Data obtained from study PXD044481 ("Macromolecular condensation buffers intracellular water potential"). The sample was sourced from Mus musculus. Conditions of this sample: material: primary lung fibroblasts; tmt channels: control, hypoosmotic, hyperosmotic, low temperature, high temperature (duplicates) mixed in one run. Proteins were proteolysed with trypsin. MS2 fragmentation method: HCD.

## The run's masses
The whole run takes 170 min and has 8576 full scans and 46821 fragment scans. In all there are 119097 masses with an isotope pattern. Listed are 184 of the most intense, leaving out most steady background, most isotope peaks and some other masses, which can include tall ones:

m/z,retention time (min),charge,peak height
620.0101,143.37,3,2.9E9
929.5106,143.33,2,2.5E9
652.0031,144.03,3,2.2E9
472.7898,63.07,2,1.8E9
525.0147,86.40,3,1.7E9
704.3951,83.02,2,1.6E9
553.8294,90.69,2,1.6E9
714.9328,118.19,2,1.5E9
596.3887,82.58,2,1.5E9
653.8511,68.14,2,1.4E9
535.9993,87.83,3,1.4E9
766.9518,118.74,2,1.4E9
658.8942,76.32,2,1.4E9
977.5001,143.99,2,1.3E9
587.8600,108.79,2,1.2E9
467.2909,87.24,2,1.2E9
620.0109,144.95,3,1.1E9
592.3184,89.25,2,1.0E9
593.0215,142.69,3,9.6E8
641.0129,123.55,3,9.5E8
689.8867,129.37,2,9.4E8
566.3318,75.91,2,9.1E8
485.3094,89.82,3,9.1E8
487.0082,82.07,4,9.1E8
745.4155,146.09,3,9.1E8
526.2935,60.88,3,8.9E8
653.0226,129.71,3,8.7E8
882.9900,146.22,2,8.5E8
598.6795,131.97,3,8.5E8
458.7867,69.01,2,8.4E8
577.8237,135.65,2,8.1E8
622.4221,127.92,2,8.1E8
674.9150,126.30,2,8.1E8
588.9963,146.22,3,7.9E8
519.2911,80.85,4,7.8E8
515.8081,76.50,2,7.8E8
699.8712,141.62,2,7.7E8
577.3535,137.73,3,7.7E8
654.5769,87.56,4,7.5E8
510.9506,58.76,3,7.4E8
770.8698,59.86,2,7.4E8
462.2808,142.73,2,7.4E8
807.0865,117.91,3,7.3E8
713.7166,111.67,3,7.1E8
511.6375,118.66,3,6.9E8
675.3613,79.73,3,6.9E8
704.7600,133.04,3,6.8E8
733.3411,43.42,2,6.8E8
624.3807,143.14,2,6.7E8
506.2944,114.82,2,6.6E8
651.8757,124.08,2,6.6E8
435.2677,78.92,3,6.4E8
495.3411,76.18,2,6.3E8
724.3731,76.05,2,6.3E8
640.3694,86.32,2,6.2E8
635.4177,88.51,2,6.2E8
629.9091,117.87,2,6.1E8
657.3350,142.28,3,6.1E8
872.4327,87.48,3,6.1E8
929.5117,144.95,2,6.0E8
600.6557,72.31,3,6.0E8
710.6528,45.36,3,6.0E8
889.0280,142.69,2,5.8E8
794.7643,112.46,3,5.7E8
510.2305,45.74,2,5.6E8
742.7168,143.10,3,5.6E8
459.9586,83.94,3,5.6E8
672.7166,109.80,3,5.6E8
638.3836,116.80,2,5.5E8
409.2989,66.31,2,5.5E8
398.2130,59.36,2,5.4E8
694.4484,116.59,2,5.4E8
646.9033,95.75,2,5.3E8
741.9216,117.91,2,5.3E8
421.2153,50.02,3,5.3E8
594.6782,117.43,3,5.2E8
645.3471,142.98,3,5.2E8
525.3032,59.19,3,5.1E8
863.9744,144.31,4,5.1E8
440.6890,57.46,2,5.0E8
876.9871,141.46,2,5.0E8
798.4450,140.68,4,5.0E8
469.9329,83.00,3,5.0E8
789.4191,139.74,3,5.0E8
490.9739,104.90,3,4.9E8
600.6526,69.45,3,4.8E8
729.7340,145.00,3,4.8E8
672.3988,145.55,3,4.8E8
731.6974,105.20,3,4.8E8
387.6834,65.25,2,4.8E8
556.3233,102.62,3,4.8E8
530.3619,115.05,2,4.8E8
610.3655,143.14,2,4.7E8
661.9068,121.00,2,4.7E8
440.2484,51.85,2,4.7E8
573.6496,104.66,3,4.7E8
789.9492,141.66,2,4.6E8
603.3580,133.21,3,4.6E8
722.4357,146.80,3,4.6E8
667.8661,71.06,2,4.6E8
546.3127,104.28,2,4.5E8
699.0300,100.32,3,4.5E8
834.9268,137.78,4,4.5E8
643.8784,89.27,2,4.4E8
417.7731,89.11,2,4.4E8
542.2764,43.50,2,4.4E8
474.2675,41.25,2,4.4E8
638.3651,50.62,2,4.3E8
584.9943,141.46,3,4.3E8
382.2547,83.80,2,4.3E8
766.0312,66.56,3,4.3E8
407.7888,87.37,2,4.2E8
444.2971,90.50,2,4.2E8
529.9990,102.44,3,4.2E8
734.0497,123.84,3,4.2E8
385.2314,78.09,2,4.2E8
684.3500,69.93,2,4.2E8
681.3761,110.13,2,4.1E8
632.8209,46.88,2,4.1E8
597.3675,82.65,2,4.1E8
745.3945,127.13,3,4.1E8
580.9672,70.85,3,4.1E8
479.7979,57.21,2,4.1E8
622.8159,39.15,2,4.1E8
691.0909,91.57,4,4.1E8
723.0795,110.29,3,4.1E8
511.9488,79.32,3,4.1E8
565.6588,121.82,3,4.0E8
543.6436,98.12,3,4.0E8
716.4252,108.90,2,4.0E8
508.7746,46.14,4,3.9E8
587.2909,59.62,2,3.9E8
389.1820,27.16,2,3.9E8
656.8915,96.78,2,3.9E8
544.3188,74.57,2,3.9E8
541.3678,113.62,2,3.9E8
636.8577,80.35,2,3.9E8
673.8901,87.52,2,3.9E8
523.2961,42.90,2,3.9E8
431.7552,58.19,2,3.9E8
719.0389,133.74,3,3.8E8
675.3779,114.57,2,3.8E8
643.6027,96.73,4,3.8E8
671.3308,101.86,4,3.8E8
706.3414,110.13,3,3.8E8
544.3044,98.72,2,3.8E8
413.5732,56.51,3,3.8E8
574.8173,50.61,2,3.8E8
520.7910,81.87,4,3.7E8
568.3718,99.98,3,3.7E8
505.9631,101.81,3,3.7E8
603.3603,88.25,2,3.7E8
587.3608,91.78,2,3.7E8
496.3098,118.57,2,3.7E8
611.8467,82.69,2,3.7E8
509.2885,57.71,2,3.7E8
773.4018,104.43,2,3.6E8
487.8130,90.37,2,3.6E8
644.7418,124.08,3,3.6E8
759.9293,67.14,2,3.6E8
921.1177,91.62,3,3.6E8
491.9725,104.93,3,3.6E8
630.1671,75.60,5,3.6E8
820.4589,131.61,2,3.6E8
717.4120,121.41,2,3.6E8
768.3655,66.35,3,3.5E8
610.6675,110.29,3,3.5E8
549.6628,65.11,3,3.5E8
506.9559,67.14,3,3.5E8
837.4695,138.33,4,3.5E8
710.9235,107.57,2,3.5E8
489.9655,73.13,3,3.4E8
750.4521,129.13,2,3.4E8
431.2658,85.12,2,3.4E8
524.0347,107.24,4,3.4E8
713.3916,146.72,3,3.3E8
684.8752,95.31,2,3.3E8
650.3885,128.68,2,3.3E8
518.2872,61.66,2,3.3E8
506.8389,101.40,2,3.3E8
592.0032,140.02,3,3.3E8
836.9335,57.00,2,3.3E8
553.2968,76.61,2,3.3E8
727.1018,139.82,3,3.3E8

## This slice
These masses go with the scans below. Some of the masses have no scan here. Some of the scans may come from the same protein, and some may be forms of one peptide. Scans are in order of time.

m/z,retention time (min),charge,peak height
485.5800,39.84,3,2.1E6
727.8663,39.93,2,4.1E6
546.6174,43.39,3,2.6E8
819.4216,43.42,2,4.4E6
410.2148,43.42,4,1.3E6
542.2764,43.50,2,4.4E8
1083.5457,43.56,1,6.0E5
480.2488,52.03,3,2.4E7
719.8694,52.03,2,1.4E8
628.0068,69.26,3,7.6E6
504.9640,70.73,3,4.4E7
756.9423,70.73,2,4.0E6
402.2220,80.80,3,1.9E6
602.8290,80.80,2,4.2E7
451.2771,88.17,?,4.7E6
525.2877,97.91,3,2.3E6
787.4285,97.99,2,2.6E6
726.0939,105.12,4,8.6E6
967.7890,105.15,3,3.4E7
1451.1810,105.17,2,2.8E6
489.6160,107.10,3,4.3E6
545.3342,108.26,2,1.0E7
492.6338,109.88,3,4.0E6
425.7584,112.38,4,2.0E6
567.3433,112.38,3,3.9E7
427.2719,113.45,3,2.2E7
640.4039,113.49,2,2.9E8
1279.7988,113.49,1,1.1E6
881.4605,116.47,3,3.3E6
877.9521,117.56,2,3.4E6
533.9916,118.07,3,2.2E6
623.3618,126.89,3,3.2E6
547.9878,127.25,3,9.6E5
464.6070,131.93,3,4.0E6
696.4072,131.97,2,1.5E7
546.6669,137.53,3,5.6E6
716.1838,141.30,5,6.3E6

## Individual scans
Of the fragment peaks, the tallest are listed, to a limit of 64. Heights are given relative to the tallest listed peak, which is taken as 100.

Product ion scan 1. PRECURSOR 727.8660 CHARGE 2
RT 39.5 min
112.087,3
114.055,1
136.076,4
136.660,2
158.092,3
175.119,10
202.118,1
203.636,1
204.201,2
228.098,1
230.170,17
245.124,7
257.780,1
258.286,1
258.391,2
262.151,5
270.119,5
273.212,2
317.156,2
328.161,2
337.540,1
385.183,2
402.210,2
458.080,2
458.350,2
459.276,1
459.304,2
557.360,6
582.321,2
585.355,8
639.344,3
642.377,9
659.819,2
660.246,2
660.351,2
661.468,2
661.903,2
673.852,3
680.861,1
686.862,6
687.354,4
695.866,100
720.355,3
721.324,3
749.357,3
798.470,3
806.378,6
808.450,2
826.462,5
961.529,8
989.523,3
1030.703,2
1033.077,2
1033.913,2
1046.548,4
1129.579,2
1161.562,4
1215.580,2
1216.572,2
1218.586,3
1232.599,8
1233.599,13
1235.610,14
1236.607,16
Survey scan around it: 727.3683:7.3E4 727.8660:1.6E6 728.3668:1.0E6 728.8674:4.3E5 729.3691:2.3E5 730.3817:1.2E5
Likeliest peptide: (ac)-ANK(tmt)GPSYGM(ox)SR
Estimated probability: 0.99
Other candidates: none
Protein: Transgelin (Tagln, P37804)
Peaks accounted for: Imm-R-NH3 112.087 | b1 114.055 | Imm-Y 136.076 | y1-NH3 158.092 | y1 175.119 | b2 228.098 | whole tag 230.170 | y2-NH3 245.124 | y2 262.151 | y4-CH4SO 402.210 | a3 557.360 | b3 585.355 | b4 642.377 | precursor-CH4SO++ 695.866 | y7-CH4SO 749.357 | a6 798.470 | y8-CH4SO 806.378 | b6-H2O 808.450 | b6 826.462 | a7 961.529 | b7 989.523 | b8 1046.548 | b9-CH4SO 1129.579

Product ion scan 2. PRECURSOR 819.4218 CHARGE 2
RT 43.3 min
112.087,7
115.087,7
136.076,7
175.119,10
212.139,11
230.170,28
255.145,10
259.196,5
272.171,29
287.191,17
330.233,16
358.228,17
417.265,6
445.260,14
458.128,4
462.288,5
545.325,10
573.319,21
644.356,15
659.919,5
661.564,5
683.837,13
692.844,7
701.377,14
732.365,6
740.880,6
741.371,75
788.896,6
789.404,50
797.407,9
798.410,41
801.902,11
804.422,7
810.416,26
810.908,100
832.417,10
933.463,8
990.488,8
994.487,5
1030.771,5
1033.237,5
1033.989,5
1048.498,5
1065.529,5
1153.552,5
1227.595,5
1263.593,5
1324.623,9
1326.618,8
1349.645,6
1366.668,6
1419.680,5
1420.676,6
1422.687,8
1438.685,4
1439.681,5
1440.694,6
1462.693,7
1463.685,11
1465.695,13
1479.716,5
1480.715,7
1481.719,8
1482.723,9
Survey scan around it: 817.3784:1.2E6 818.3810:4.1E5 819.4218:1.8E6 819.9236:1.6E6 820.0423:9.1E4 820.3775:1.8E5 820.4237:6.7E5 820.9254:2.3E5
Likeliest peptide: (tmt)-GASQAGMTGYGRPR
Estimated probability: 0.99
Other candidates: none
Protein: Transgelin (Tagln, P37804)
Peaks accounted for: Imm-R-NH3 112.087 | Imm-Y 136.076 | y1 175.119 | whole tag 230.170 | y2-NH3 255.145 | a1 259.196 | y2 272.171 | b1 287.191 | a2 330.233 | b2 358.228 | a3 417.265 | b3 445.260 | a4 545.325 | b4 573.319 | b5 644.356 | b12++ 683.837 | b6 701.377 | b13++ 732.365 | y7-NH3 789.404 | a7 804.422 | precursor-H2O++ 810.416 | precursor-NH3++ 810.908 | b7 832.417 | b8 933.463 | b9 990.488 | y9 994.487 | y10-NH3 1048.498 | y10 1065.529 | b10 1153.552 | y12-NH3 1263.593 | b12-NH3 1349.645 | b12 1366.668

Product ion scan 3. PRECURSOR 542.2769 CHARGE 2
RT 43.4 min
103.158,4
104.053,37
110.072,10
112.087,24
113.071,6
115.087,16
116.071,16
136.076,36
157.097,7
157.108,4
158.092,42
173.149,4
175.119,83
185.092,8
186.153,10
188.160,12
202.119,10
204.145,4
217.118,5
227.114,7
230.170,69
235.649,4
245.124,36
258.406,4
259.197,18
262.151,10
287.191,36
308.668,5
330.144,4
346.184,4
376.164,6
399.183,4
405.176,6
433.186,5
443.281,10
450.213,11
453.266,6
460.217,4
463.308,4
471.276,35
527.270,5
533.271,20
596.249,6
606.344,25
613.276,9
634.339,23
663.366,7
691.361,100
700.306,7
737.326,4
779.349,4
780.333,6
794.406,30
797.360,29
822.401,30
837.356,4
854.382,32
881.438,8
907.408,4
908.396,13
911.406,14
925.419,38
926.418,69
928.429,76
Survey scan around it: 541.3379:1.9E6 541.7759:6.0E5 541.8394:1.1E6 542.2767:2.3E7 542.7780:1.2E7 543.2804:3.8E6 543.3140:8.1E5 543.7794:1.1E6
Likeliest peptide: (tmt)-GPSYGMSR
Estimated probability: 0.99
Other candidates: none
Protein: Transgelin (Tagln, P37804)
Peaks accounted for: Imm-M 104.053 | Imm-R-NH3 112.087 | Imm-Y 136.076 | internal PS-CO 157.097 | y1-H2O 157.108 | y1-NH3 158.092 | y1 175.119 | internal PS 185.092 | whole tag 230.170 | y2-NH3 245.124 | a1 259.197 | y2 262.151 | b1 287.191 | y3-NH3 376.164 | y7++ 399.183 | internal PSYG 405.176 | y4-NH3 433.186 | a3 443.281 | y4 450.213 | b3-H2O 453.266 | b3 471.276 | precursor-H2O++ 533.271 | y5-NH3 596.249 | a4 606.344 | y5 613.276 | b4 634.339 | a5 663.366 | b5 691.361 | y6 700.306 | y7-H2O 779.349 | y7-NH3 780.333 | a6 794.406 | y7 797.360 | b6 822.401

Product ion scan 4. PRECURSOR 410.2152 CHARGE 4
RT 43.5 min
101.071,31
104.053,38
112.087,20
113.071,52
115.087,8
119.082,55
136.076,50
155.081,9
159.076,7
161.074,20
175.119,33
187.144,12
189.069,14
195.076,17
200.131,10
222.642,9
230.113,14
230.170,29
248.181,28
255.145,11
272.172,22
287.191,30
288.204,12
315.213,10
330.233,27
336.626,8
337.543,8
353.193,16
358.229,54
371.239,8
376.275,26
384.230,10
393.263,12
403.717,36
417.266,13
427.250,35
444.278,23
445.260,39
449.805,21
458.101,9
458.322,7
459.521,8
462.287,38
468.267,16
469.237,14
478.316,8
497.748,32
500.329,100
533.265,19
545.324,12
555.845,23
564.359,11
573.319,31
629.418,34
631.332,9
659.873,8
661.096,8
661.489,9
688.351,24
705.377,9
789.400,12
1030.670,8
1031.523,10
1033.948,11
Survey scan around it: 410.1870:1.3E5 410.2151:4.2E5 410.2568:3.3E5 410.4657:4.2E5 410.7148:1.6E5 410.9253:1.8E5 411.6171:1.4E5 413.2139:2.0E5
The same neutral mass as scan 2, at another charge and at about the same time. Recurring here: scan 2's b1, b2, b3, b4, y1 and y2.
Likeliest peptide: (tmt)-GASQAGMTGYGRPR
Estimated probability: 0.99
Other candidates: none
Protein: Transgelin (Tagln, P37804)
Peaks accounted for: Imm-Q 101.071 | Imm-M 104.053 | Imm-R-NH3 112.087 | Imm-Y 136.076 | internal AS 159.076 | internal GM-CO 161.074 | y1 175.119 | internal GM 189.069 | whole tag 230.170 | y2-NH3 255.145 | y2 272.172 | b1 287.191 | a2 330.233 | y6++ 353.193 | b2 358.229 | y7++ 403.717 | a3 417.266 | b3-H2O 427.250 | b3 445.260 | y4-NH3 468.267 | y8++ 469.237 | y9++ 497.748 | y10++ 533.265 | a4 545.324 | b4 573.319 | y5-NH3 631.332 | y6-NH3 688.351 | y6 705.377 | y7-NH3 789.400

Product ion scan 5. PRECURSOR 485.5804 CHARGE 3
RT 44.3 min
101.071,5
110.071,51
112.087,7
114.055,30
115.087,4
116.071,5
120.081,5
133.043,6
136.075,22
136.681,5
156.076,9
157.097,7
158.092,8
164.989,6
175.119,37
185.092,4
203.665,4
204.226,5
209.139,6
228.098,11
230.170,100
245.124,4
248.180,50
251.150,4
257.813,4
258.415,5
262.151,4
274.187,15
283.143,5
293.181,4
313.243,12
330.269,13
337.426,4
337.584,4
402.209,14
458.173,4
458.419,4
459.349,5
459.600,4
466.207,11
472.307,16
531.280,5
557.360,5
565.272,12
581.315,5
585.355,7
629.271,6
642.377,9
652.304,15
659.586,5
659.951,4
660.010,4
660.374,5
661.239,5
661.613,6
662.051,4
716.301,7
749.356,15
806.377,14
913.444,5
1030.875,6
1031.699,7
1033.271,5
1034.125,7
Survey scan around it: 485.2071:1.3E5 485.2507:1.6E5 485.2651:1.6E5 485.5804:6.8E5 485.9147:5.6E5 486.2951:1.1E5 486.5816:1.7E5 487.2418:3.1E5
The same neutral mass as scan 1, in a different charge state, but 5 min later. The peaks in common include scan 1's b1, b2, b3, b4, y1 and y2.
Likeliest peptide: (ac)-ANK(tmt)GPSYGM(ox)SR
Estimated probability: 0.99
Other candidates: none
Protein: Transgelin (Tagln, P37804)
Peaks accounted for: Imm-R-NH3 112.087 | b1 114.055 | Imm-Y 136.075 | y1-NH3 158.092 | y1 175.119 | b2 228.098 | whole tag 230.170 | y2-NH3 245.124 | y2 262.151 | b3++ 293.181 | y4-CH4SO 402.209 | y4 466.207 | a3 557.360 | y5-CH4SO 565.272 | b3 585.355 | y5 629.271 | b4 642.377 | y6-CH4SO 652.304 | y6 716.301 | y7-CH4SO 749.356 | y8-CH4SO 806.377

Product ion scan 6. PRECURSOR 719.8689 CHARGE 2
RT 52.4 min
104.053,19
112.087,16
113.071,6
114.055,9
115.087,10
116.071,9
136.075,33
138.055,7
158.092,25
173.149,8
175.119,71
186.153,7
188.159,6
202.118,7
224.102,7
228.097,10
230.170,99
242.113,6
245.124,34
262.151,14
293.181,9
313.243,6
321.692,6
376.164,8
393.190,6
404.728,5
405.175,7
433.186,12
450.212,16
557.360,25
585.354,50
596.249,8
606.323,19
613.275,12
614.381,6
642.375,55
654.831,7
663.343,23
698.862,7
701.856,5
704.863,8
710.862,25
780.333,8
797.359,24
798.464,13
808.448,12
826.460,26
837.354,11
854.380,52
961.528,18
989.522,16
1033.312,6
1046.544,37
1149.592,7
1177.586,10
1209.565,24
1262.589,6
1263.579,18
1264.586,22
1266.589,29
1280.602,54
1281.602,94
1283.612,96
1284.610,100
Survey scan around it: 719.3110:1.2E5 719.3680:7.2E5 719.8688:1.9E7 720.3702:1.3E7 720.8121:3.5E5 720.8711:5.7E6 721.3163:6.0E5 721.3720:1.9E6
Against scan 1, the neutral mass is about 15.99 Da lighter. Shared peaks include scan 1's b2, b3, b4, b6, b7, b8, y1 and y2.
Likeliest peptide: (ac)-ANK(tmt)GPSYGMSR
Estimated probability: 0.99
Other candidates: none
Protein: Transgelin (Tagln, P37804)
Peaks accounted for: Imm-M 104.053 | Imm-R-NH3 112.087 | b1 114.055 | Imm-Y 136.075 | y1-NH3 158.092 | y1 175.119 | internal GPS-H2O 224.102 | b2 228.097 | whole tag 230.170 | internal GPS 242.113 | y2-NH3 245.124 | y2 262.151 | y3-NH3 376.164 | y3 393.190 | b6-H2O++ 404.728 | internal GPSY 405.175 | y4-NH3 433.186 | y4 450.212 | a3 557.360 | b3 585.354 | y5-NH3 596.249 | y9++ 606.323 | y5 613.275 | a4 614.381 | b4 642.375 | y10-NH3++ 654.831 | y10++ 663.343 | precursor-H2O++ 710.862 | y7-NH3 780.333 | y7 797.359 | a6 798.464 | b6-H2O 808.448 | b6 826.460 | y8-NH3 837.354 | y8 854.380 | a7 961.528 | b7 989.522 | b8 1046.544 | a9 1149.592 | b9 1177.586

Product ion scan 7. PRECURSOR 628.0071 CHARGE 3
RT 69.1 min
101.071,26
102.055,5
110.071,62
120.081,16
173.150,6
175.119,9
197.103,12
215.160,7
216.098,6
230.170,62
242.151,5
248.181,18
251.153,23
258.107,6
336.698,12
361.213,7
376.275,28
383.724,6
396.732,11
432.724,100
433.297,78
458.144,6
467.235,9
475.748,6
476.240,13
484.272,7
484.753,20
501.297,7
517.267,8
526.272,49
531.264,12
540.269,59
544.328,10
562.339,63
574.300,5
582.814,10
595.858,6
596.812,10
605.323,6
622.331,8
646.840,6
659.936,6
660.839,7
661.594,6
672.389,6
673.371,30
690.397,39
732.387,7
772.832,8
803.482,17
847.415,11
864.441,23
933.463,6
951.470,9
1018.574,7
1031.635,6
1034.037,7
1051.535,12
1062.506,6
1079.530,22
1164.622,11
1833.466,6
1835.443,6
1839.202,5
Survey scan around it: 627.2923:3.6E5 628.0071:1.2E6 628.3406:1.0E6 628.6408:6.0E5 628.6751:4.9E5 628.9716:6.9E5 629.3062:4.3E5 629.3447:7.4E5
Likeliest peptide: (tmt)-RDFTDSQLQEGK(tmt)
Estimated probability: 0.99
Other candidates: none
Protein: Transgelin (Tagln, P37804)
Peaks accounted for: Imm-Q 101.071 | Imm-E 102.055 | Imm-F 120.081 | internal SQ 216.098 | whole tag 230.170 | b2-H2O++ 242.151 | b2++ 251.153 | internal QE 258.107 | y4-H2O++ 336.698 | y1 376.275 | b5++ 432.724 | y2 433.297 | b6-H2O++ 467.235 | b6++ 476.240 | b2-NH3 484.272 | b2 501.297 | b7-H2O++ 531.264 | b7++ 540.269 | y3-H2O 544.328 | y3 562.339 | b8++ 596.812 | precursor-NH3+++ 622.331 | b9++ 660.839 | y4-H2O 672.389 | y4-NH3 673.371 | y4 690.397 | b4-NH3 732.387 | y5 803.482 | b5-NH3 847.415 | b5 864.441 | b6-H2O 933.463 | b6 951.470 | y7 1018.574 | a7 1051.535 | b7-NH3 1062.506 | b7 1079.530

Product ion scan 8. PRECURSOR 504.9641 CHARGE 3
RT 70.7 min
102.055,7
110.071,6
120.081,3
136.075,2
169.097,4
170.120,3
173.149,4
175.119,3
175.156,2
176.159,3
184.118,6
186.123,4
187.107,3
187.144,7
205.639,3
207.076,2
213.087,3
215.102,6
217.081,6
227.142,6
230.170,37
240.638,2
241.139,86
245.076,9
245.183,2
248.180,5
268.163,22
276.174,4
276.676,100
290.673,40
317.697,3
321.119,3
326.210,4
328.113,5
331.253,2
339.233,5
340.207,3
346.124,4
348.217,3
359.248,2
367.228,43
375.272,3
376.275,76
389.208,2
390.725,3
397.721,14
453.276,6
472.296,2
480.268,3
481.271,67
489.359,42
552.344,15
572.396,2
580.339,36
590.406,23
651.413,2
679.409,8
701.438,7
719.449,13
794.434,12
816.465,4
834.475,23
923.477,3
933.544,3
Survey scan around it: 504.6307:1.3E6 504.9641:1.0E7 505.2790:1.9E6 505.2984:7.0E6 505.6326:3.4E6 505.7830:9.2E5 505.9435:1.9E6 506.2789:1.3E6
Likeliest peptide: (tmt)-HNVVDETLK(tmt)
Estimated probability: 0.99
Other candidates: none
Protein: Motile sperm domain-containing protein 2 (Mospd2, Q9CWP6)
Peaks accounted for: Imm-E 102.055 | Imm-H 110.071 | b1++ 184.118 | internal VD-CO 187.107 | internal VD 215.102 | internal DE-CO 217.081 | whole tag 230.170 | b2++ 241.139 | internal DE 245.076 | y2++ 245.183 | b3++ 290.673 | internal DET-H2O 328.113 | a1 339.233 | b4++ 340.207 | internal DET 346.124 | y1-NH3 359.248 | b1 367.228 | y1 376.275 | b5-NH3++ 389.208 | b5++ 397.721 | a2 453.276 | b2 481.271 | y2 489.359 | a3 552.344 | y3-H2O 572.396 | b3 580.339 | y3 590.406 | a4 651.413 | b4 679.409 | y4-H2O 701.438 | y4 719.449 | b5 794.434 | y5-H2O 816.465 | y5 834.475 | b6 923.477 | y6 933.544

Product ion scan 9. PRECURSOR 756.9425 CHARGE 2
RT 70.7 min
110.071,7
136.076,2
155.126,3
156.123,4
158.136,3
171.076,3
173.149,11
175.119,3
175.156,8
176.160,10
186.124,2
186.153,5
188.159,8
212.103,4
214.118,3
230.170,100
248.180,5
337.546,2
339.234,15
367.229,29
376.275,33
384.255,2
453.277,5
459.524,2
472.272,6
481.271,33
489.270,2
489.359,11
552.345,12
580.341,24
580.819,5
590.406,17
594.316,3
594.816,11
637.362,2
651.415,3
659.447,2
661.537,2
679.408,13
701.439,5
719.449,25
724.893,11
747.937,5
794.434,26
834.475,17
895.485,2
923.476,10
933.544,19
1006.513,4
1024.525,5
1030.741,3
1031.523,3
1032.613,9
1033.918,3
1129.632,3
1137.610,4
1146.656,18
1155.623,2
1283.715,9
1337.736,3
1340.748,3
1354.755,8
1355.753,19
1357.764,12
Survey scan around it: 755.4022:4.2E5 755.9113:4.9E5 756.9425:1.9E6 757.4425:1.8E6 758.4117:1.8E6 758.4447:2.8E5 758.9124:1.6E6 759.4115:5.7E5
The same neutral mass as scan 8, in a different charge state and at about the same time. Shared peaks include scan 8's b5, b6, y1, y2, y3, y4, y5 and y6.
Likeliest peptide: (tmt)-HNVVDETLK(tmt)
Estimated probability: 0.99
Other candidates: none
Protein: Motile sperm domain-containing protein 2 (Mospd2, Q9CWP6)
Peaks accounted for: Imm-H 110.071 | internal NV-CO 186.124 | internal NV 214.118 | whole tag 230.170 | a1 339.234 | b1 367.229 | y1 376.275 | a2 453.277 | b2 481.271 | y2 489.359 | a3 552.345 | b3 580.341 | y3 590.406 | a4 651.415 | b4 679.408 | y4-H2O 701.439 | y4 719.449 | precursor-H2O++ 747.937 | b5 794.434 | y5 834.475 | a6 895.485 | b6 923.476 | y6 933.544 | b7-H2O 1006.513 | b7 1024.525 | y7 1032.613 | y8-NH3 1129.632 | b8 1137.610 | y8 1146.656

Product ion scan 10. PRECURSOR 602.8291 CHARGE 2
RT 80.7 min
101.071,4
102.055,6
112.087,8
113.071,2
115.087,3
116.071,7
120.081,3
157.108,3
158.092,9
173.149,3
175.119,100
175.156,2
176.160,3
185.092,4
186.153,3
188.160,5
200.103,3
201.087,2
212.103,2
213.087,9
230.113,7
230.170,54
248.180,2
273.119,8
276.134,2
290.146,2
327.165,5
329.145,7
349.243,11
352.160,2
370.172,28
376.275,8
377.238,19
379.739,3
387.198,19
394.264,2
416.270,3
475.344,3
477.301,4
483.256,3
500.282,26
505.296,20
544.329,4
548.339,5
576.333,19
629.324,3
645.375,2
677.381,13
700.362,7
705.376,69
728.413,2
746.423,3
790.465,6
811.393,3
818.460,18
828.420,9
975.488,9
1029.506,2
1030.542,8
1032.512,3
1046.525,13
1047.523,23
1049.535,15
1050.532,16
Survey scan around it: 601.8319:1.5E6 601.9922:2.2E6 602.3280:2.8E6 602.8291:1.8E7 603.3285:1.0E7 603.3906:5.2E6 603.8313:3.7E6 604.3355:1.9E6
Likeliest peptide: (tmt)-FQAEIPDR
Estimated probability: 0.99
Other candidates: none
Protein: Metastasis-associated protein MTA2 (Mta2, Q9R190)
Peaks accounted for: Imm-Q 101.071 | Imm-E 102.055 | Imm-R-NH3 112.087 | Imm-F 120.081 | y1-H2O 157.108 | y1-NH3 158.092 | y1 175.119 | internal PD-CO 185.092 | internal QA 200.103 | internal AE 201.087 | internal PD 213.087 | whole tag 230.170 | y2-NH3 273.119 | y2 290.146 | internal QAE 329.145 | a1 349.243 | y3-NH3 370.172 | b1 377.238 | y3 387.198 | a2 477.301 | y4-NH3 483.256 | y4 500.282 | b2 505.296 | a3 548.339 | b3 576.333 | y5 629.324 | a4 677.381 | y6 700.362 | b4 705.376 | a5 790.465 | y7-NH3 811.393 | b5 818.460 | y7 828.420 | b7 1030.542

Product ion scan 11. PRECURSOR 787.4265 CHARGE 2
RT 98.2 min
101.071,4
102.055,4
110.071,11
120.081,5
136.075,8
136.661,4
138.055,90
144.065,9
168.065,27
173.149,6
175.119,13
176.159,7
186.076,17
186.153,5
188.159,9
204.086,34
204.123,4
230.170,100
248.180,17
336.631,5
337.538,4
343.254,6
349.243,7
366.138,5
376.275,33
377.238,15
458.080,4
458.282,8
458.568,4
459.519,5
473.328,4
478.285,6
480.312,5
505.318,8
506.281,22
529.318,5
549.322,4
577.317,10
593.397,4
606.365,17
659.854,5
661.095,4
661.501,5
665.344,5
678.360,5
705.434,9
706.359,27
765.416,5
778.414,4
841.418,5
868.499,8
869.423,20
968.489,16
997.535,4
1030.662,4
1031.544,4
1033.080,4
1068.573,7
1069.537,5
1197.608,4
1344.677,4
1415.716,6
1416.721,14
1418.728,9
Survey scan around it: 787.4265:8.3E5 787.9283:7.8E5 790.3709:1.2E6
Likeliest peptide: (tmt)-FEAEYVTEK(tmt)
Estimated probability: 0.99
Other candidates: none
Protein: Motile sperm domain-containing protein 2 (Mospd2, Q9CWP6)
Peaks accounted for: Imm-E 102.055 | Imm-F 120.081 | Imm-Y 136.075 | whole tag 230.170 | a1 349.243 | y1 376.275 | b1 377.238 | a2 478.285 | y2 505.318 | b2 506.281 | a3 549.322 | b3 577.317 | y3 606.365 | a4 678.360 | y4 705.434 | b4 706.359 | y5 868.499 | b5 869.423 | b6 968.489 | y6 997.535 | y7 1068.573 | b7 1069.537 | y8 1197.608

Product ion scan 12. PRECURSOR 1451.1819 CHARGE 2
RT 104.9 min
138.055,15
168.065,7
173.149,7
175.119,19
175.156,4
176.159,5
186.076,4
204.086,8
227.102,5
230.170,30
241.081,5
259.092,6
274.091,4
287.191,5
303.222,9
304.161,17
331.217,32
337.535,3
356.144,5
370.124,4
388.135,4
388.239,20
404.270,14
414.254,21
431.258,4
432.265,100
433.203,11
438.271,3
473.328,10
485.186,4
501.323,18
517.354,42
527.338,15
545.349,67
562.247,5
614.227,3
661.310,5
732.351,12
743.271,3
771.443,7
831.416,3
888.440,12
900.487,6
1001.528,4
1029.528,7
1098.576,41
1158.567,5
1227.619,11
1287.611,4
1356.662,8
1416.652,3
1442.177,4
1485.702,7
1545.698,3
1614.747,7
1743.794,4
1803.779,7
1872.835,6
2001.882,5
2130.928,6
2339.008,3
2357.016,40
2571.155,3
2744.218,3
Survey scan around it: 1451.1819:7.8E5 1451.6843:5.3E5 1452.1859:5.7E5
Likeliest peptide: (tmt)-TTIPEEEEEEEEEPIGVAVEEER
Estimated probability: 0.99
Other candidates: none
Protein: Lamin-B1 (Lmnb1, P14733)
Peaks accounted for: y1 175.119 | internal PE 227.102 | whole tag 230.170 | internal EE-H2O 241.081 | internal EE 259.092 | a1 303.222 | y2 304.161 | b1 331.217 | internal PEE 356.144 | internal EEE-H2O 370.124 | internal EEE 388.135 | a2 404.270 | b2-H2O 414.254 | b2 432.265 | y3 433.203 | internal PIGVA 438.271 | internal PEEE 485.186 | a3 517.354 | b3-H2O 527.338 | b3 545.349 | y4 562.247 | internal PEEEE 614.227 | y5 661.310 | y6 732.351 | internal PEEEEE 743.271 | b5 771.443 | y7 831.416 | y8 888.440 | b6 900.487 | y9 1001.528 | b7 1029.528 | y10 1098.576 | b8 1158.567 | y11 1227.619 | b9 1287.611 | y12 1356.662 | b10 1416.652 | precursor-H2O++ 1442.177 | y13 1485.702 | b11 1545.698 | y14 1614.747 | y15 1743.794 | b13 1803.779 | y16 1872.835 | y17 2001.882 | y18 2130.928 | y20-H2O 2339.008 | y20 2357.016 | y22 2571.155

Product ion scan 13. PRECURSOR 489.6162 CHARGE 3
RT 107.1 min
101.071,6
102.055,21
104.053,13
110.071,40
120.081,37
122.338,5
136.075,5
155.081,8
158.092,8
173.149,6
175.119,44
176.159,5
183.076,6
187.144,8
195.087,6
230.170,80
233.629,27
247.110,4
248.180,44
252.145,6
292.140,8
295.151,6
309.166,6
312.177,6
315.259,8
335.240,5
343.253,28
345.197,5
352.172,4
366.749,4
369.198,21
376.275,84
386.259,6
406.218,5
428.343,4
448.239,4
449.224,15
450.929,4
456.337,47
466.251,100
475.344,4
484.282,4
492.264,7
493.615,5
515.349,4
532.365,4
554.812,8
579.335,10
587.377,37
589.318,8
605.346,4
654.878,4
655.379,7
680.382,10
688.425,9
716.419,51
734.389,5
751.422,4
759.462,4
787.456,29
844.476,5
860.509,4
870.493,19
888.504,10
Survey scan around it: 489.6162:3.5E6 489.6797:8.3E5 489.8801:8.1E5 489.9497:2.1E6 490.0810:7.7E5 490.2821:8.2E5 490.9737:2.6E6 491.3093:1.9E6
Likeliest peptide: (tmt)-LLMEATLPGHR
Estimated probability: 0.99
Other candidates: none
Protein: Sialidase-3 (Neu3, Q9JMH7)
Peaks accounted for: Imm-E 102.055 | Imm-M 104.053 | Imm-H 110.071 | internal PG 155.081 | y1-NH3 158.092 | y1 175.119 | internal GH 195.087 | whole tag 230.170 | y4++ 233.629 | internal PGH 292.140 | y2-NH3 295.151 | y2 312.177 | a1 315.259 | b1 343.253 | y3-NH3 352.172 | y3 369.198 | a2 428.343 | y4-H2O 448.239 | y4-NH3 449.224 | b2 456.337 | y4 466.251 | y5 579.335 | b3 587.377 | y6 680.382 | a4 688.425 | b4 716.419 | y7-NH3 734.389 | y7 751.422 | a5 759.462 | b5 787.456 | a6 860.509 | b6-H2O 870.493 | b6 888.504

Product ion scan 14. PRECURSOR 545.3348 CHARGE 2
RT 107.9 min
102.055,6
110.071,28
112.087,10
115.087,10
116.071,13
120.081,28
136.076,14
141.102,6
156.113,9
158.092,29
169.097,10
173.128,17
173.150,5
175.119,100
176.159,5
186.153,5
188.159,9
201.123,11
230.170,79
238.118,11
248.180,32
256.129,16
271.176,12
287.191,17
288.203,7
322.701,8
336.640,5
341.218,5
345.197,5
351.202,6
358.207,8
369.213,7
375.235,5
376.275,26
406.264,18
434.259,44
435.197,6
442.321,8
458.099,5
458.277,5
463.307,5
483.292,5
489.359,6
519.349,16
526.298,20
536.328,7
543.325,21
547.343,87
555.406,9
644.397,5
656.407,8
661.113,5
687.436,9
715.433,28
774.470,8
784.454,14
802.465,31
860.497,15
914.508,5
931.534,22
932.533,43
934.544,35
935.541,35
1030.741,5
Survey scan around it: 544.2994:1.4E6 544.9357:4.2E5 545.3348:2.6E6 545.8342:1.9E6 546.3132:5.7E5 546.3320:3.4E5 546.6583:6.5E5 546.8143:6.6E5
Likeliest peptide: (tmt)-GFLPASLR
Estimated probability: 0.99
Other candidates: none
Protein: Peroxisomal ATPase PEX1 (Pex1, Q5BL07)
Peaks accounted for: Imm-R-NH3 112.087 | Imm-F 120.081 | internal PA-CO 141.102 | y1-NH3 158.092 | internal PA 169.097 | internal SL-CO 173.128 | y1 175.119 | internal SL 201.123 | whole tag 230.170 | internal PAS-H2O 238.118 | internal PAS 256.129 | y2-NH3 271.176 | b1 287.191 | y2 288.203 | y3-NH3 358.207 | internal LPAS 369.213 | y3 375.235 | a2 406.264 | b2 434.259 | a3 519.349 | y5-NH3 526.298 | precursor-H2O++ 536.328 | y5 543.325 | b3 547.343 | b4 644.397 | y6 656.407 | a5 687.436 | b5 715.433 | a6 774.470 | b6-H2O 784.454 | b6 802.465

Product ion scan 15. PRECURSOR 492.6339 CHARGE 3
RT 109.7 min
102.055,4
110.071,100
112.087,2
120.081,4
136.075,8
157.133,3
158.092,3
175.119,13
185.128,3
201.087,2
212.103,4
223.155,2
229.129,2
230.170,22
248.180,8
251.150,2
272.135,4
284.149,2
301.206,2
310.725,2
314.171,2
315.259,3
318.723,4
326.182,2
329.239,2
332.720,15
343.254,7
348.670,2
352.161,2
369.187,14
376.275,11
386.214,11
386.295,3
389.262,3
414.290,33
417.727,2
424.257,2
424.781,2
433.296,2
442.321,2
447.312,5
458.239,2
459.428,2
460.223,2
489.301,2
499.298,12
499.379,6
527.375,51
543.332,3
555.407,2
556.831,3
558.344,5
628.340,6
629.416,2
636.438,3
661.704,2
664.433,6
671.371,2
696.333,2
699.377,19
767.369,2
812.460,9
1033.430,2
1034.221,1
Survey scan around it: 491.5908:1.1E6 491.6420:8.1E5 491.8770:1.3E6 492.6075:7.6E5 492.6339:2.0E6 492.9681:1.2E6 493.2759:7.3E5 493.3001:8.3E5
Likeliest peptide: (tmt)-LALHLAEIPNR
Estimated probability: 0.99
Other candidates: none
Protein: N6-Methyl-AMP deaminase (Mapda, Q80SY6)
Peaks accounted for: Imm-E 102.055 | Imm-H 110.071 | Imm-R-NH3 112.087 | internal AL-CO 157.133 | y1-NH3 158.092 | y1 175.119 | internal AL 185.128 | internal AE 201.087 | internal PN 212.103 | internal LH-CO 223.155 | whole tag 230.170 | internal LH 251.150 | y2-NH3 272.135 | internal LAE 314.171 | a1 315.259 | b4++ 332.720 | b1 343.254 | y3-NH3 369.187 | y3 386.214 | a2 386.295 | b5++ 389.262 | b2 414.290 | b6++ 424.781 | b7++ 489.301 | y4 499.298 | a3 499.379 | b3 527.375 | y5 628.340 | a4 636.438 | b4 664.433 | y6 699.377 | y7 812.460

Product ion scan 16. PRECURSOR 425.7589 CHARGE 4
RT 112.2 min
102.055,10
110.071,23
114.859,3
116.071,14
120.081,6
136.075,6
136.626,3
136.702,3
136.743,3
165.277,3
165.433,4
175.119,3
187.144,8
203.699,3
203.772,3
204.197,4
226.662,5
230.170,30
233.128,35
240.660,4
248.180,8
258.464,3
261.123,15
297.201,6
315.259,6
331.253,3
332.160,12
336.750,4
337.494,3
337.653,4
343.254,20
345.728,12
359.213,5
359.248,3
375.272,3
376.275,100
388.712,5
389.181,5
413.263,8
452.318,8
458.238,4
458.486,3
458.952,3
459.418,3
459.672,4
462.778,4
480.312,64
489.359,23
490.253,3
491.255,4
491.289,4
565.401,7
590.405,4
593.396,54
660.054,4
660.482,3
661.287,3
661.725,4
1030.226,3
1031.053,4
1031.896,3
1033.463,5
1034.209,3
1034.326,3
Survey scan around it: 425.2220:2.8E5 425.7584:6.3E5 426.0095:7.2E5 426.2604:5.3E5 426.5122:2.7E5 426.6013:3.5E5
Likeliest peptide: (tmt)-LHIPYAGETLK(tmt)
Estimated probability: 0.99
Other candidates: none
Protein: BRISC and BRCA1-A complex member 2 (Babam2, Q8K3W0)
Peaks accounted for: Imm-E 102.055 | Imm-H 110.071 | Imm-Y 136.075 | whole tag 230.170 | internal PY-CO 233.128 | b2++ 240.660 | internal PY 261.123 | b3++ 297.201 | a1 315.259 | internal PYA 332.160 | b1 343.254 | b4++ 345.728 | y1-NH3 359.248 | y1 376.275 | internal PYAG 389.181 | a2 452.318 | b6++ 462.778 | b2 480.312 | y2 489.359 | b7++ 491.289 | a3 565.401 | y3 590.405 | b3 593.396

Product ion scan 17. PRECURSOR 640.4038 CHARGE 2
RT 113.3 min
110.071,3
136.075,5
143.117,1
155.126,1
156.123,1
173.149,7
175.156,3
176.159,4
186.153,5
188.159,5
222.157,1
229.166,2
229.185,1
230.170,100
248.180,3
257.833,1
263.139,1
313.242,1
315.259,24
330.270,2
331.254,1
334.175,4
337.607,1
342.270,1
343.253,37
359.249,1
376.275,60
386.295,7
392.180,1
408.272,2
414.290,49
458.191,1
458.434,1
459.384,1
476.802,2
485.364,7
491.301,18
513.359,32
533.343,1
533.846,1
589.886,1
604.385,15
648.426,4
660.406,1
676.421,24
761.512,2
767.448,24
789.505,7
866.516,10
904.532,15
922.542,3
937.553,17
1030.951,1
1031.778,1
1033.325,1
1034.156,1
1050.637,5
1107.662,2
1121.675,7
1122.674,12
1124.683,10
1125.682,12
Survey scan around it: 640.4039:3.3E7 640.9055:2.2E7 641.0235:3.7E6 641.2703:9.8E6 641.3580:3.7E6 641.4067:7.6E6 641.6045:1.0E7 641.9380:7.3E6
Likeliest peptide: (tmt)-LAVYIDK(tmt)
Estimated probability: 0.99
Other candidates: none
Protein: Lamin-B1 (Lmnb1, P14733)
Peaks accounted for: Imm-Y 136.075 | whole tag 230.170 | internal VY 263.139 | a1 315.259 | internal AVY 334.175 | b1 343.253 | y1-NH3 359.249 | y1 376.275 | a2 386.295 | internal YID 392.180 | b2 414.290 | a3 485.364 | y2 491.301 | b3 513.359 | y3 604.385 | a4 648.426 | b4 676.421 | a5 761.512 | y4 767.448 | b5 789.505 | y5 866.516 | b6 904.532 | y6 937.553

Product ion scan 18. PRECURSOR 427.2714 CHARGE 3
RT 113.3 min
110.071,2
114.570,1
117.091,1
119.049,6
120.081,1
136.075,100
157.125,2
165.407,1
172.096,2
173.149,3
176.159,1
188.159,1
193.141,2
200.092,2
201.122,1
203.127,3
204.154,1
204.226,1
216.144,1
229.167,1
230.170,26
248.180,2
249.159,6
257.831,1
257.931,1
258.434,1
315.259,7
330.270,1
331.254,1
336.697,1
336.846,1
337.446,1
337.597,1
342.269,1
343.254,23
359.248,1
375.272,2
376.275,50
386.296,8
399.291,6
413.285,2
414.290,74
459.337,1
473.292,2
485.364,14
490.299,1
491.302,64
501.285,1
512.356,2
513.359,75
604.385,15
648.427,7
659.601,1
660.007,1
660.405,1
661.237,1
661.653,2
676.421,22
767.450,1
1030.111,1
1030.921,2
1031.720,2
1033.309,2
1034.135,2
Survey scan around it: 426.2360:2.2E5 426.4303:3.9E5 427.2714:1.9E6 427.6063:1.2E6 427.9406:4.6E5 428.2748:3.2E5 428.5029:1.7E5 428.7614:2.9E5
The same neutral mass as scan 17, in a different charge state and at about the same time. Shared peaks include that scan's b1, b2, b3, b4, y1, y2, y3 and y4.
Likeliest peptide: (tmt)-LAVYIDK(tmt)
Estimated probability: 0.99
Other candidates: none
Protein: Lamin-B1 (Lmnb1, P14733)
Peaks accounted for: Imm-Y 136.075 | whole tag 230.170 | a1 315.259 | b1 343.254 | y1-NH3 359.248 | y1 376.275 | a2 386.296 | b2 414.290 | y2-H2O 473.292 | a3 485.364 | y2 491.302 | b3 513.359 | y3 604.385 | a4 648.427 | b4 676.421 | y4 767.450

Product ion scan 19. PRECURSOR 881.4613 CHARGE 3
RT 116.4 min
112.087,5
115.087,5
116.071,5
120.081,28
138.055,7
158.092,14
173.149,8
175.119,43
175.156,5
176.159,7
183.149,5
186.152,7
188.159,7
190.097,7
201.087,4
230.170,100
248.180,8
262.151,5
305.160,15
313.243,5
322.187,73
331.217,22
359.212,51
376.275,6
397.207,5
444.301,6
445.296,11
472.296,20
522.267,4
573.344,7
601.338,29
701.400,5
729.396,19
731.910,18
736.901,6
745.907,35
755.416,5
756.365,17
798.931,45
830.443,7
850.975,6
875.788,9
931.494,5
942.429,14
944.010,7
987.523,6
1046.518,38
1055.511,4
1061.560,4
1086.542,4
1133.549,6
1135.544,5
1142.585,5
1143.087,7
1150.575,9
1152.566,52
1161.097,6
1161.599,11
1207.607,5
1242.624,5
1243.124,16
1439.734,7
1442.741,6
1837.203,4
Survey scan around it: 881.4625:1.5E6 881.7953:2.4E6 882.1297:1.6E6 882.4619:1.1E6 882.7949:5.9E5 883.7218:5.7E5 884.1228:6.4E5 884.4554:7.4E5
Likeliest peptide: (tmt)-ELEQTTDSK(tmt)PLGESFAEFR
Estimated probability: 0.99
Other candidates: none
Protein: Synergin gamma (Synrg, Q5SV85)
Peaks accounted for: Imm-R-NH3 112.087 | Imm-F 120.081 | y1-NH3 158.092 | y1 175.119 | internal AE 201.087 | whole tag 230.170 | y2-NH3 305.160 | y2 322.187 | a1 331.217 | b1 359.212 | internal PLGE 397.207 | a2 444.301 | internal SK(tmt) 445.296 | b2 472.296 | y4 522.267 | a3 573.344 | b3 601.338 | a4 701.400 | b4 729.396 | b9-H2O++ 736.901 | b9++ 745.907 | y11++ 755.416 | y6 756.365 | y12++ 798.931 | b5 830.443 | b11++ 850.975 | precursor-NH3+++ 875.788 | b6 931.494 | y8 942.429 | b13++ 944.010 | b14++ 987.523 | b7 1046.518 | y9 1055.511 | b8 1133.549 | y10-NH3 1135.544 | y18++ 1142.585 | y18++ 13C 1143.087 | y10 1152.566 | b17++ 1161.097 | b17++ 13C 1161.599

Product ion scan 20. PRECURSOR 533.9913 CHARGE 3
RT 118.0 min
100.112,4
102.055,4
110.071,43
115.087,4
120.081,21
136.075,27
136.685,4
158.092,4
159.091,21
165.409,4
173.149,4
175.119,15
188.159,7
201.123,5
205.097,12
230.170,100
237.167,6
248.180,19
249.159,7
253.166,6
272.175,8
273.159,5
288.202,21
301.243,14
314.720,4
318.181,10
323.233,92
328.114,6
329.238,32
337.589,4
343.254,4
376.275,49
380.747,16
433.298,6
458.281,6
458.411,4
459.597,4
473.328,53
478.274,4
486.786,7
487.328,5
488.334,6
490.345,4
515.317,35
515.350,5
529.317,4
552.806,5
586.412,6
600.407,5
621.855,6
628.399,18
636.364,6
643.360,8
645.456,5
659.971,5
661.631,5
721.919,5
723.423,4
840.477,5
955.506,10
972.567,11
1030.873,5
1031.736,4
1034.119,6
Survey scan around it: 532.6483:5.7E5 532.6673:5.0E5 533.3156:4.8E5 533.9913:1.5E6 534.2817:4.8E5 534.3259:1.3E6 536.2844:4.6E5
Likeliest peptide: (tmt)-VWIPDDLRK(tmt)
Estimated probability: 0.99
Other candidates: none
Protein: Peroxisomal ATPase PEX1 (Pex1, Q5BL07)
Peaks accounted for: Imm-W 159.091 | whole tag 230.170 | a1 301.243 | y3-NH3++ 314.720 | y3++ 323.233 | internal PDD 328.114 | b1 329.238 | y1 376.275 | y4++ 380.747 | y6-NH3++ 478.274 | y6++ 486.786 | b2 515.317 | y2-NH3 515.350 | a3 600.407 | b3 628.399 | y8++ 636.364 | y3 645.456 | b5 840.477 | b6 955.506 | y6 972.567

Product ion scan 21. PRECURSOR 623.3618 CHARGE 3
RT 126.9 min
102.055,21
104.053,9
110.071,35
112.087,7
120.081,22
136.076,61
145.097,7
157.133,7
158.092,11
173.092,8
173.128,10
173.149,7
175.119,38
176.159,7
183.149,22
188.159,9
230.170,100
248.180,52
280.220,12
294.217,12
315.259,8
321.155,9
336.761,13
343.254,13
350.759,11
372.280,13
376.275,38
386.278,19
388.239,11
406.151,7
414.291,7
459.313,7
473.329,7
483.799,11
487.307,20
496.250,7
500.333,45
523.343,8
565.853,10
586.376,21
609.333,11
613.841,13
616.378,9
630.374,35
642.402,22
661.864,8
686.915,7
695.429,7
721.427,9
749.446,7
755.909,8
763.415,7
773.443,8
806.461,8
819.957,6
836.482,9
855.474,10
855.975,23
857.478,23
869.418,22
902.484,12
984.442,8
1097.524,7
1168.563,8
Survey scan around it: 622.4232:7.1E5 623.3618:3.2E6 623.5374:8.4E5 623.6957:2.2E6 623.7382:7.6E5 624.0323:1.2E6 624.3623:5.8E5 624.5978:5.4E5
Likeliest peptide: (tmt)-LALDMEISAYRK(tmt)
Estimated probability: 0.99
Other candidates: none
Protein: Lamin-B1 (Lmnb1, P14733) (or a close relative)
Peaks accounted for: Imm-E 102.055 | Imm-M 104.053 | Imm-R-NH3 112.087 | Imm-Y 136.076 | whole tag 230.170 | a1 315.259 | b1 343.254 | y1 376.275 | b2 414.291 | y6++ 483.799 | y8++ 613.841 | b4 642.402 | y4-NH3 749.446 | y11++ 763.415 | b5 773.443 | y5-NH3 836.482 | b6 902.484

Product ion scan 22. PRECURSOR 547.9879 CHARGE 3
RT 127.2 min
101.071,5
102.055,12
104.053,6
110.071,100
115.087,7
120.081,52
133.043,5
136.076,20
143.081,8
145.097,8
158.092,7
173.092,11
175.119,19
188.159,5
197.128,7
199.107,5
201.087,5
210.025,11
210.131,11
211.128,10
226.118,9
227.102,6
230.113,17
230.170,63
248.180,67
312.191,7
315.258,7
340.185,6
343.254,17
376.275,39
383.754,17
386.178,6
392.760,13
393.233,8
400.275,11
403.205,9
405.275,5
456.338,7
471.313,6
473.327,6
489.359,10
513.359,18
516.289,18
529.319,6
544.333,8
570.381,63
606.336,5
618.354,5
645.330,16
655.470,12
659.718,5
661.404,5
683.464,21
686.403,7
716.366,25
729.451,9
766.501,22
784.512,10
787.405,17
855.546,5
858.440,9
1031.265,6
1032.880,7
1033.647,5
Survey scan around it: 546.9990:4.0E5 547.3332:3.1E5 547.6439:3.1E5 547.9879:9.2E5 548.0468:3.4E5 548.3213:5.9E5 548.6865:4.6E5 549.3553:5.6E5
Likeliest peptide: (tmt)-LLGGITAAAELNNR
Estimated probability: 0.99
Other candidates: none
Protein: Protein diaphanous homolog 2 (Diaph2, O70566)
Peaks accounted for: Imm-E 102.055 | y1-NH3 158.092 | y1 175.119 | whole tag 230.170 | a1 315.258 | b1 343.254 | y3-NH3 386.178 | y3 403.205 | b2 456.338 | b3 513.359 | y4 516.289 | b4 570.381 | y5 645.330 | a5 655.470 | b5 683.464 | y6 716.366 | b6-H2O 766.501 | b6 784.512 | y7 787.405 | b7 855.546 | y8 858.440

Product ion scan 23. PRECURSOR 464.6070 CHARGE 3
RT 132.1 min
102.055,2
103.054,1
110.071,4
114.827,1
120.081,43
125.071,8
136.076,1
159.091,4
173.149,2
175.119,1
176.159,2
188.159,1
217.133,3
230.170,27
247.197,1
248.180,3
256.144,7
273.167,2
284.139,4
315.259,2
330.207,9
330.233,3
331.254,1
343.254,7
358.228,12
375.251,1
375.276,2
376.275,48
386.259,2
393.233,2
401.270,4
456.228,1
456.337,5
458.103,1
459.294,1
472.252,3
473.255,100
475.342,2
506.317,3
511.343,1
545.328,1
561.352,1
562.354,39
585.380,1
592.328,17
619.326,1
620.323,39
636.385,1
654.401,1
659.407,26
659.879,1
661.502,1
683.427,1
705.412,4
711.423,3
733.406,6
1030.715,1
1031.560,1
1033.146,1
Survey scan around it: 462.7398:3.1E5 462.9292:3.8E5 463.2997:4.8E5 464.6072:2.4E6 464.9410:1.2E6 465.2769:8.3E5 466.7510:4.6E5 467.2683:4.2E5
Likeliest peptide: (tmt)-QDFLPWK(tmt)
Estimated probability: 0.98
Other candidates: none
Protein: Metastasis-associated protein MTA2 (Mta2, Q9R190) (or a close relative)
Peaks accounted for: Imm-F 120.081 | Imm-W 159.091 | whole tag 230.170 | internal PW-CO 256.144 | y2-NH3++ 273.167 | internal PW 284.139 | y3++ 330.207 | a1 330.233 | b1 358.228 | y1 376.275 | b2-NH3 456.228 | b2 473.255 | y2-NH3 545.328 | y2 562.354 | a3 592.328 | b3 620.323 | y3 659.407 | a4 705.412 | b4 733.406

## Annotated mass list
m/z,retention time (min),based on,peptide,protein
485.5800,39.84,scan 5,(ac)-ANK(tmt)GPSYGM(ox)SR,Tagln
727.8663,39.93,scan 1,(ac)-ANK(tmt)GPSYGM(ox)SR,Tagln
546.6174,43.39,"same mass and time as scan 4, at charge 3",(tmt)-GASQAGMTGYGRPR,Tagln
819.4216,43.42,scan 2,(tmt)-GASQAGMTGYGRPR,Tagln
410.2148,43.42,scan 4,(tmt)-GASQAGMTGYGRPR,Tagln
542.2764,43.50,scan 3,(tmt)-GPSYGMSR,Tagln
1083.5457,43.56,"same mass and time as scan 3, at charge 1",(tmt)-GPSYGMSR,Tagln
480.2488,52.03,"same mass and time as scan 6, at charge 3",(ac)-ANK(tmt)GPSYGMSR,Tagln
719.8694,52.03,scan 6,(ac)-ANK(tmt)GPSYGMSR,Tagln
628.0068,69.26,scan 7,(tmt)-RDFTDSQLQEGK(tmt),Tagln
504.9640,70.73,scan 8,(tmt)-HNVVDETLK(tmt),Mospd2
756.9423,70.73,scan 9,(tmt)-HNVVDETLK(tmt),Mospd2
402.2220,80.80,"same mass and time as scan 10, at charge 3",(tmt)-FQAEIPDR,Mta2
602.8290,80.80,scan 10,(tmt)-FQAEIPDR,Mta2
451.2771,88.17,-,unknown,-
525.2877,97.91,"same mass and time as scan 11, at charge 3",(tmt)-FEAEYVTEK(tmt),Mospd2
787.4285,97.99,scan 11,(tmt)-FEAEYVTEK(tmt),Mospd2
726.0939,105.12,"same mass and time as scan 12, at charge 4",(tmt)-TTIPEEEEEEEEEPIGVAVEEER,Lmnb1
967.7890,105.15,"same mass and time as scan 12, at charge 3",(tmt)-TTIPEEEEEEEEEPIGVAVEEER,Lmnb1
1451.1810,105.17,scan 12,(tmt)-TTIPEEEEEEEEEPIGVAVEEER,Lmnb1
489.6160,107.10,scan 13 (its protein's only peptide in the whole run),(tmt)-LLMEATLPGHR,Neu3 (rests on one peptide)
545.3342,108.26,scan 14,(tmt)-GFLPASLR,Pex1
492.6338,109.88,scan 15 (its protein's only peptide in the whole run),(tmt)-LALHLAEIPNR,Mapda (rests on one peptide)
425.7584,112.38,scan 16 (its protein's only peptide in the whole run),(tmt)-LHIPYAGETLK(tmt),Babam2 (rests on one peptide)
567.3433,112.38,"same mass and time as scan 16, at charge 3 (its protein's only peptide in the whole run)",(tmt)-LHIPYAGETLK(tmt),Babam2 (rests on one peptide)
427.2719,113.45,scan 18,(tmt)-LAVYIDK(tmt),Lmnb1
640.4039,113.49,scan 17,(tmt)-LAVYIDK(tmt),Lmnb1
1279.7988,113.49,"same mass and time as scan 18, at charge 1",(tmt)-LAVYIDK(tmt),Lmnb1
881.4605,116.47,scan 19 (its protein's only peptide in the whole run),(tmt)-ELEQTTDSK(tmt)PLGESFAEFR,Synrg (rests on one peptide)
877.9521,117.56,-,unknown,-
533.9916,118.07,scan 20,(tmt)-VWIPDDLRK(tmt),Pex1
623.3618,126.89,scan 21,(tmt)-LALDMEISAYRK(tmt),Lmnb1 (or a close relative)
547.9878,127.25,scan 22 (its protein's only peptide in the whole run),(tmt)-LLGGITAAAELNNR,Diaph2 (rests on one peptide)
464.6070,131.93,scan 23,(tmt)-QDFLPWK(tmt),Mta2 (or a close relative)
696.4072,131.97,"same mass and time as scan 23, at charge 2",(tmt)-QDFLPWK(tmt),Mta2 (or a close relative)
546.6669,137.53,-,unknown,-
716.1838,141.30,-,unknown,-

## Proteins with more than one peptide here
- Scans 1, 2, 3, 4, 5, 6 and 7: 4 peptides of Transgelin (Tagln, P37804). These scans cover residues 2-12, 161-172 and 184-197 of its 201 residues.
- Scans 8, 9 and 11: 2 peptides of Motile sperm domain-containing protein 2 (Mospd2, Q9CWP6). These scans cover residues 20-28 and 55-63 of its 518 residues.
- Scans 10 and 23: 2 peptides of Metastasis-associated protein MTA2 (Mta2, Q9R190). These scans cover residues 153-160 and 292-298 of its 668 residues. 1 of the peptides could also come from a close relative.
- Scans 12, 17, 18 and 21: 3 peptides of Lamin-B1 (Lmnb1, P14733). These scans cover residues 44-50, 369-380 and 549-571 of its 588 residues. 1 of the peptides could also come from a close relative.
- Scans 14 and 20: 2 peptides of Peroxisomal ATPase PEX1 (Pex1, Q5BL07). These scans cover residues 411-419 and 821-828 of its 1284 residues.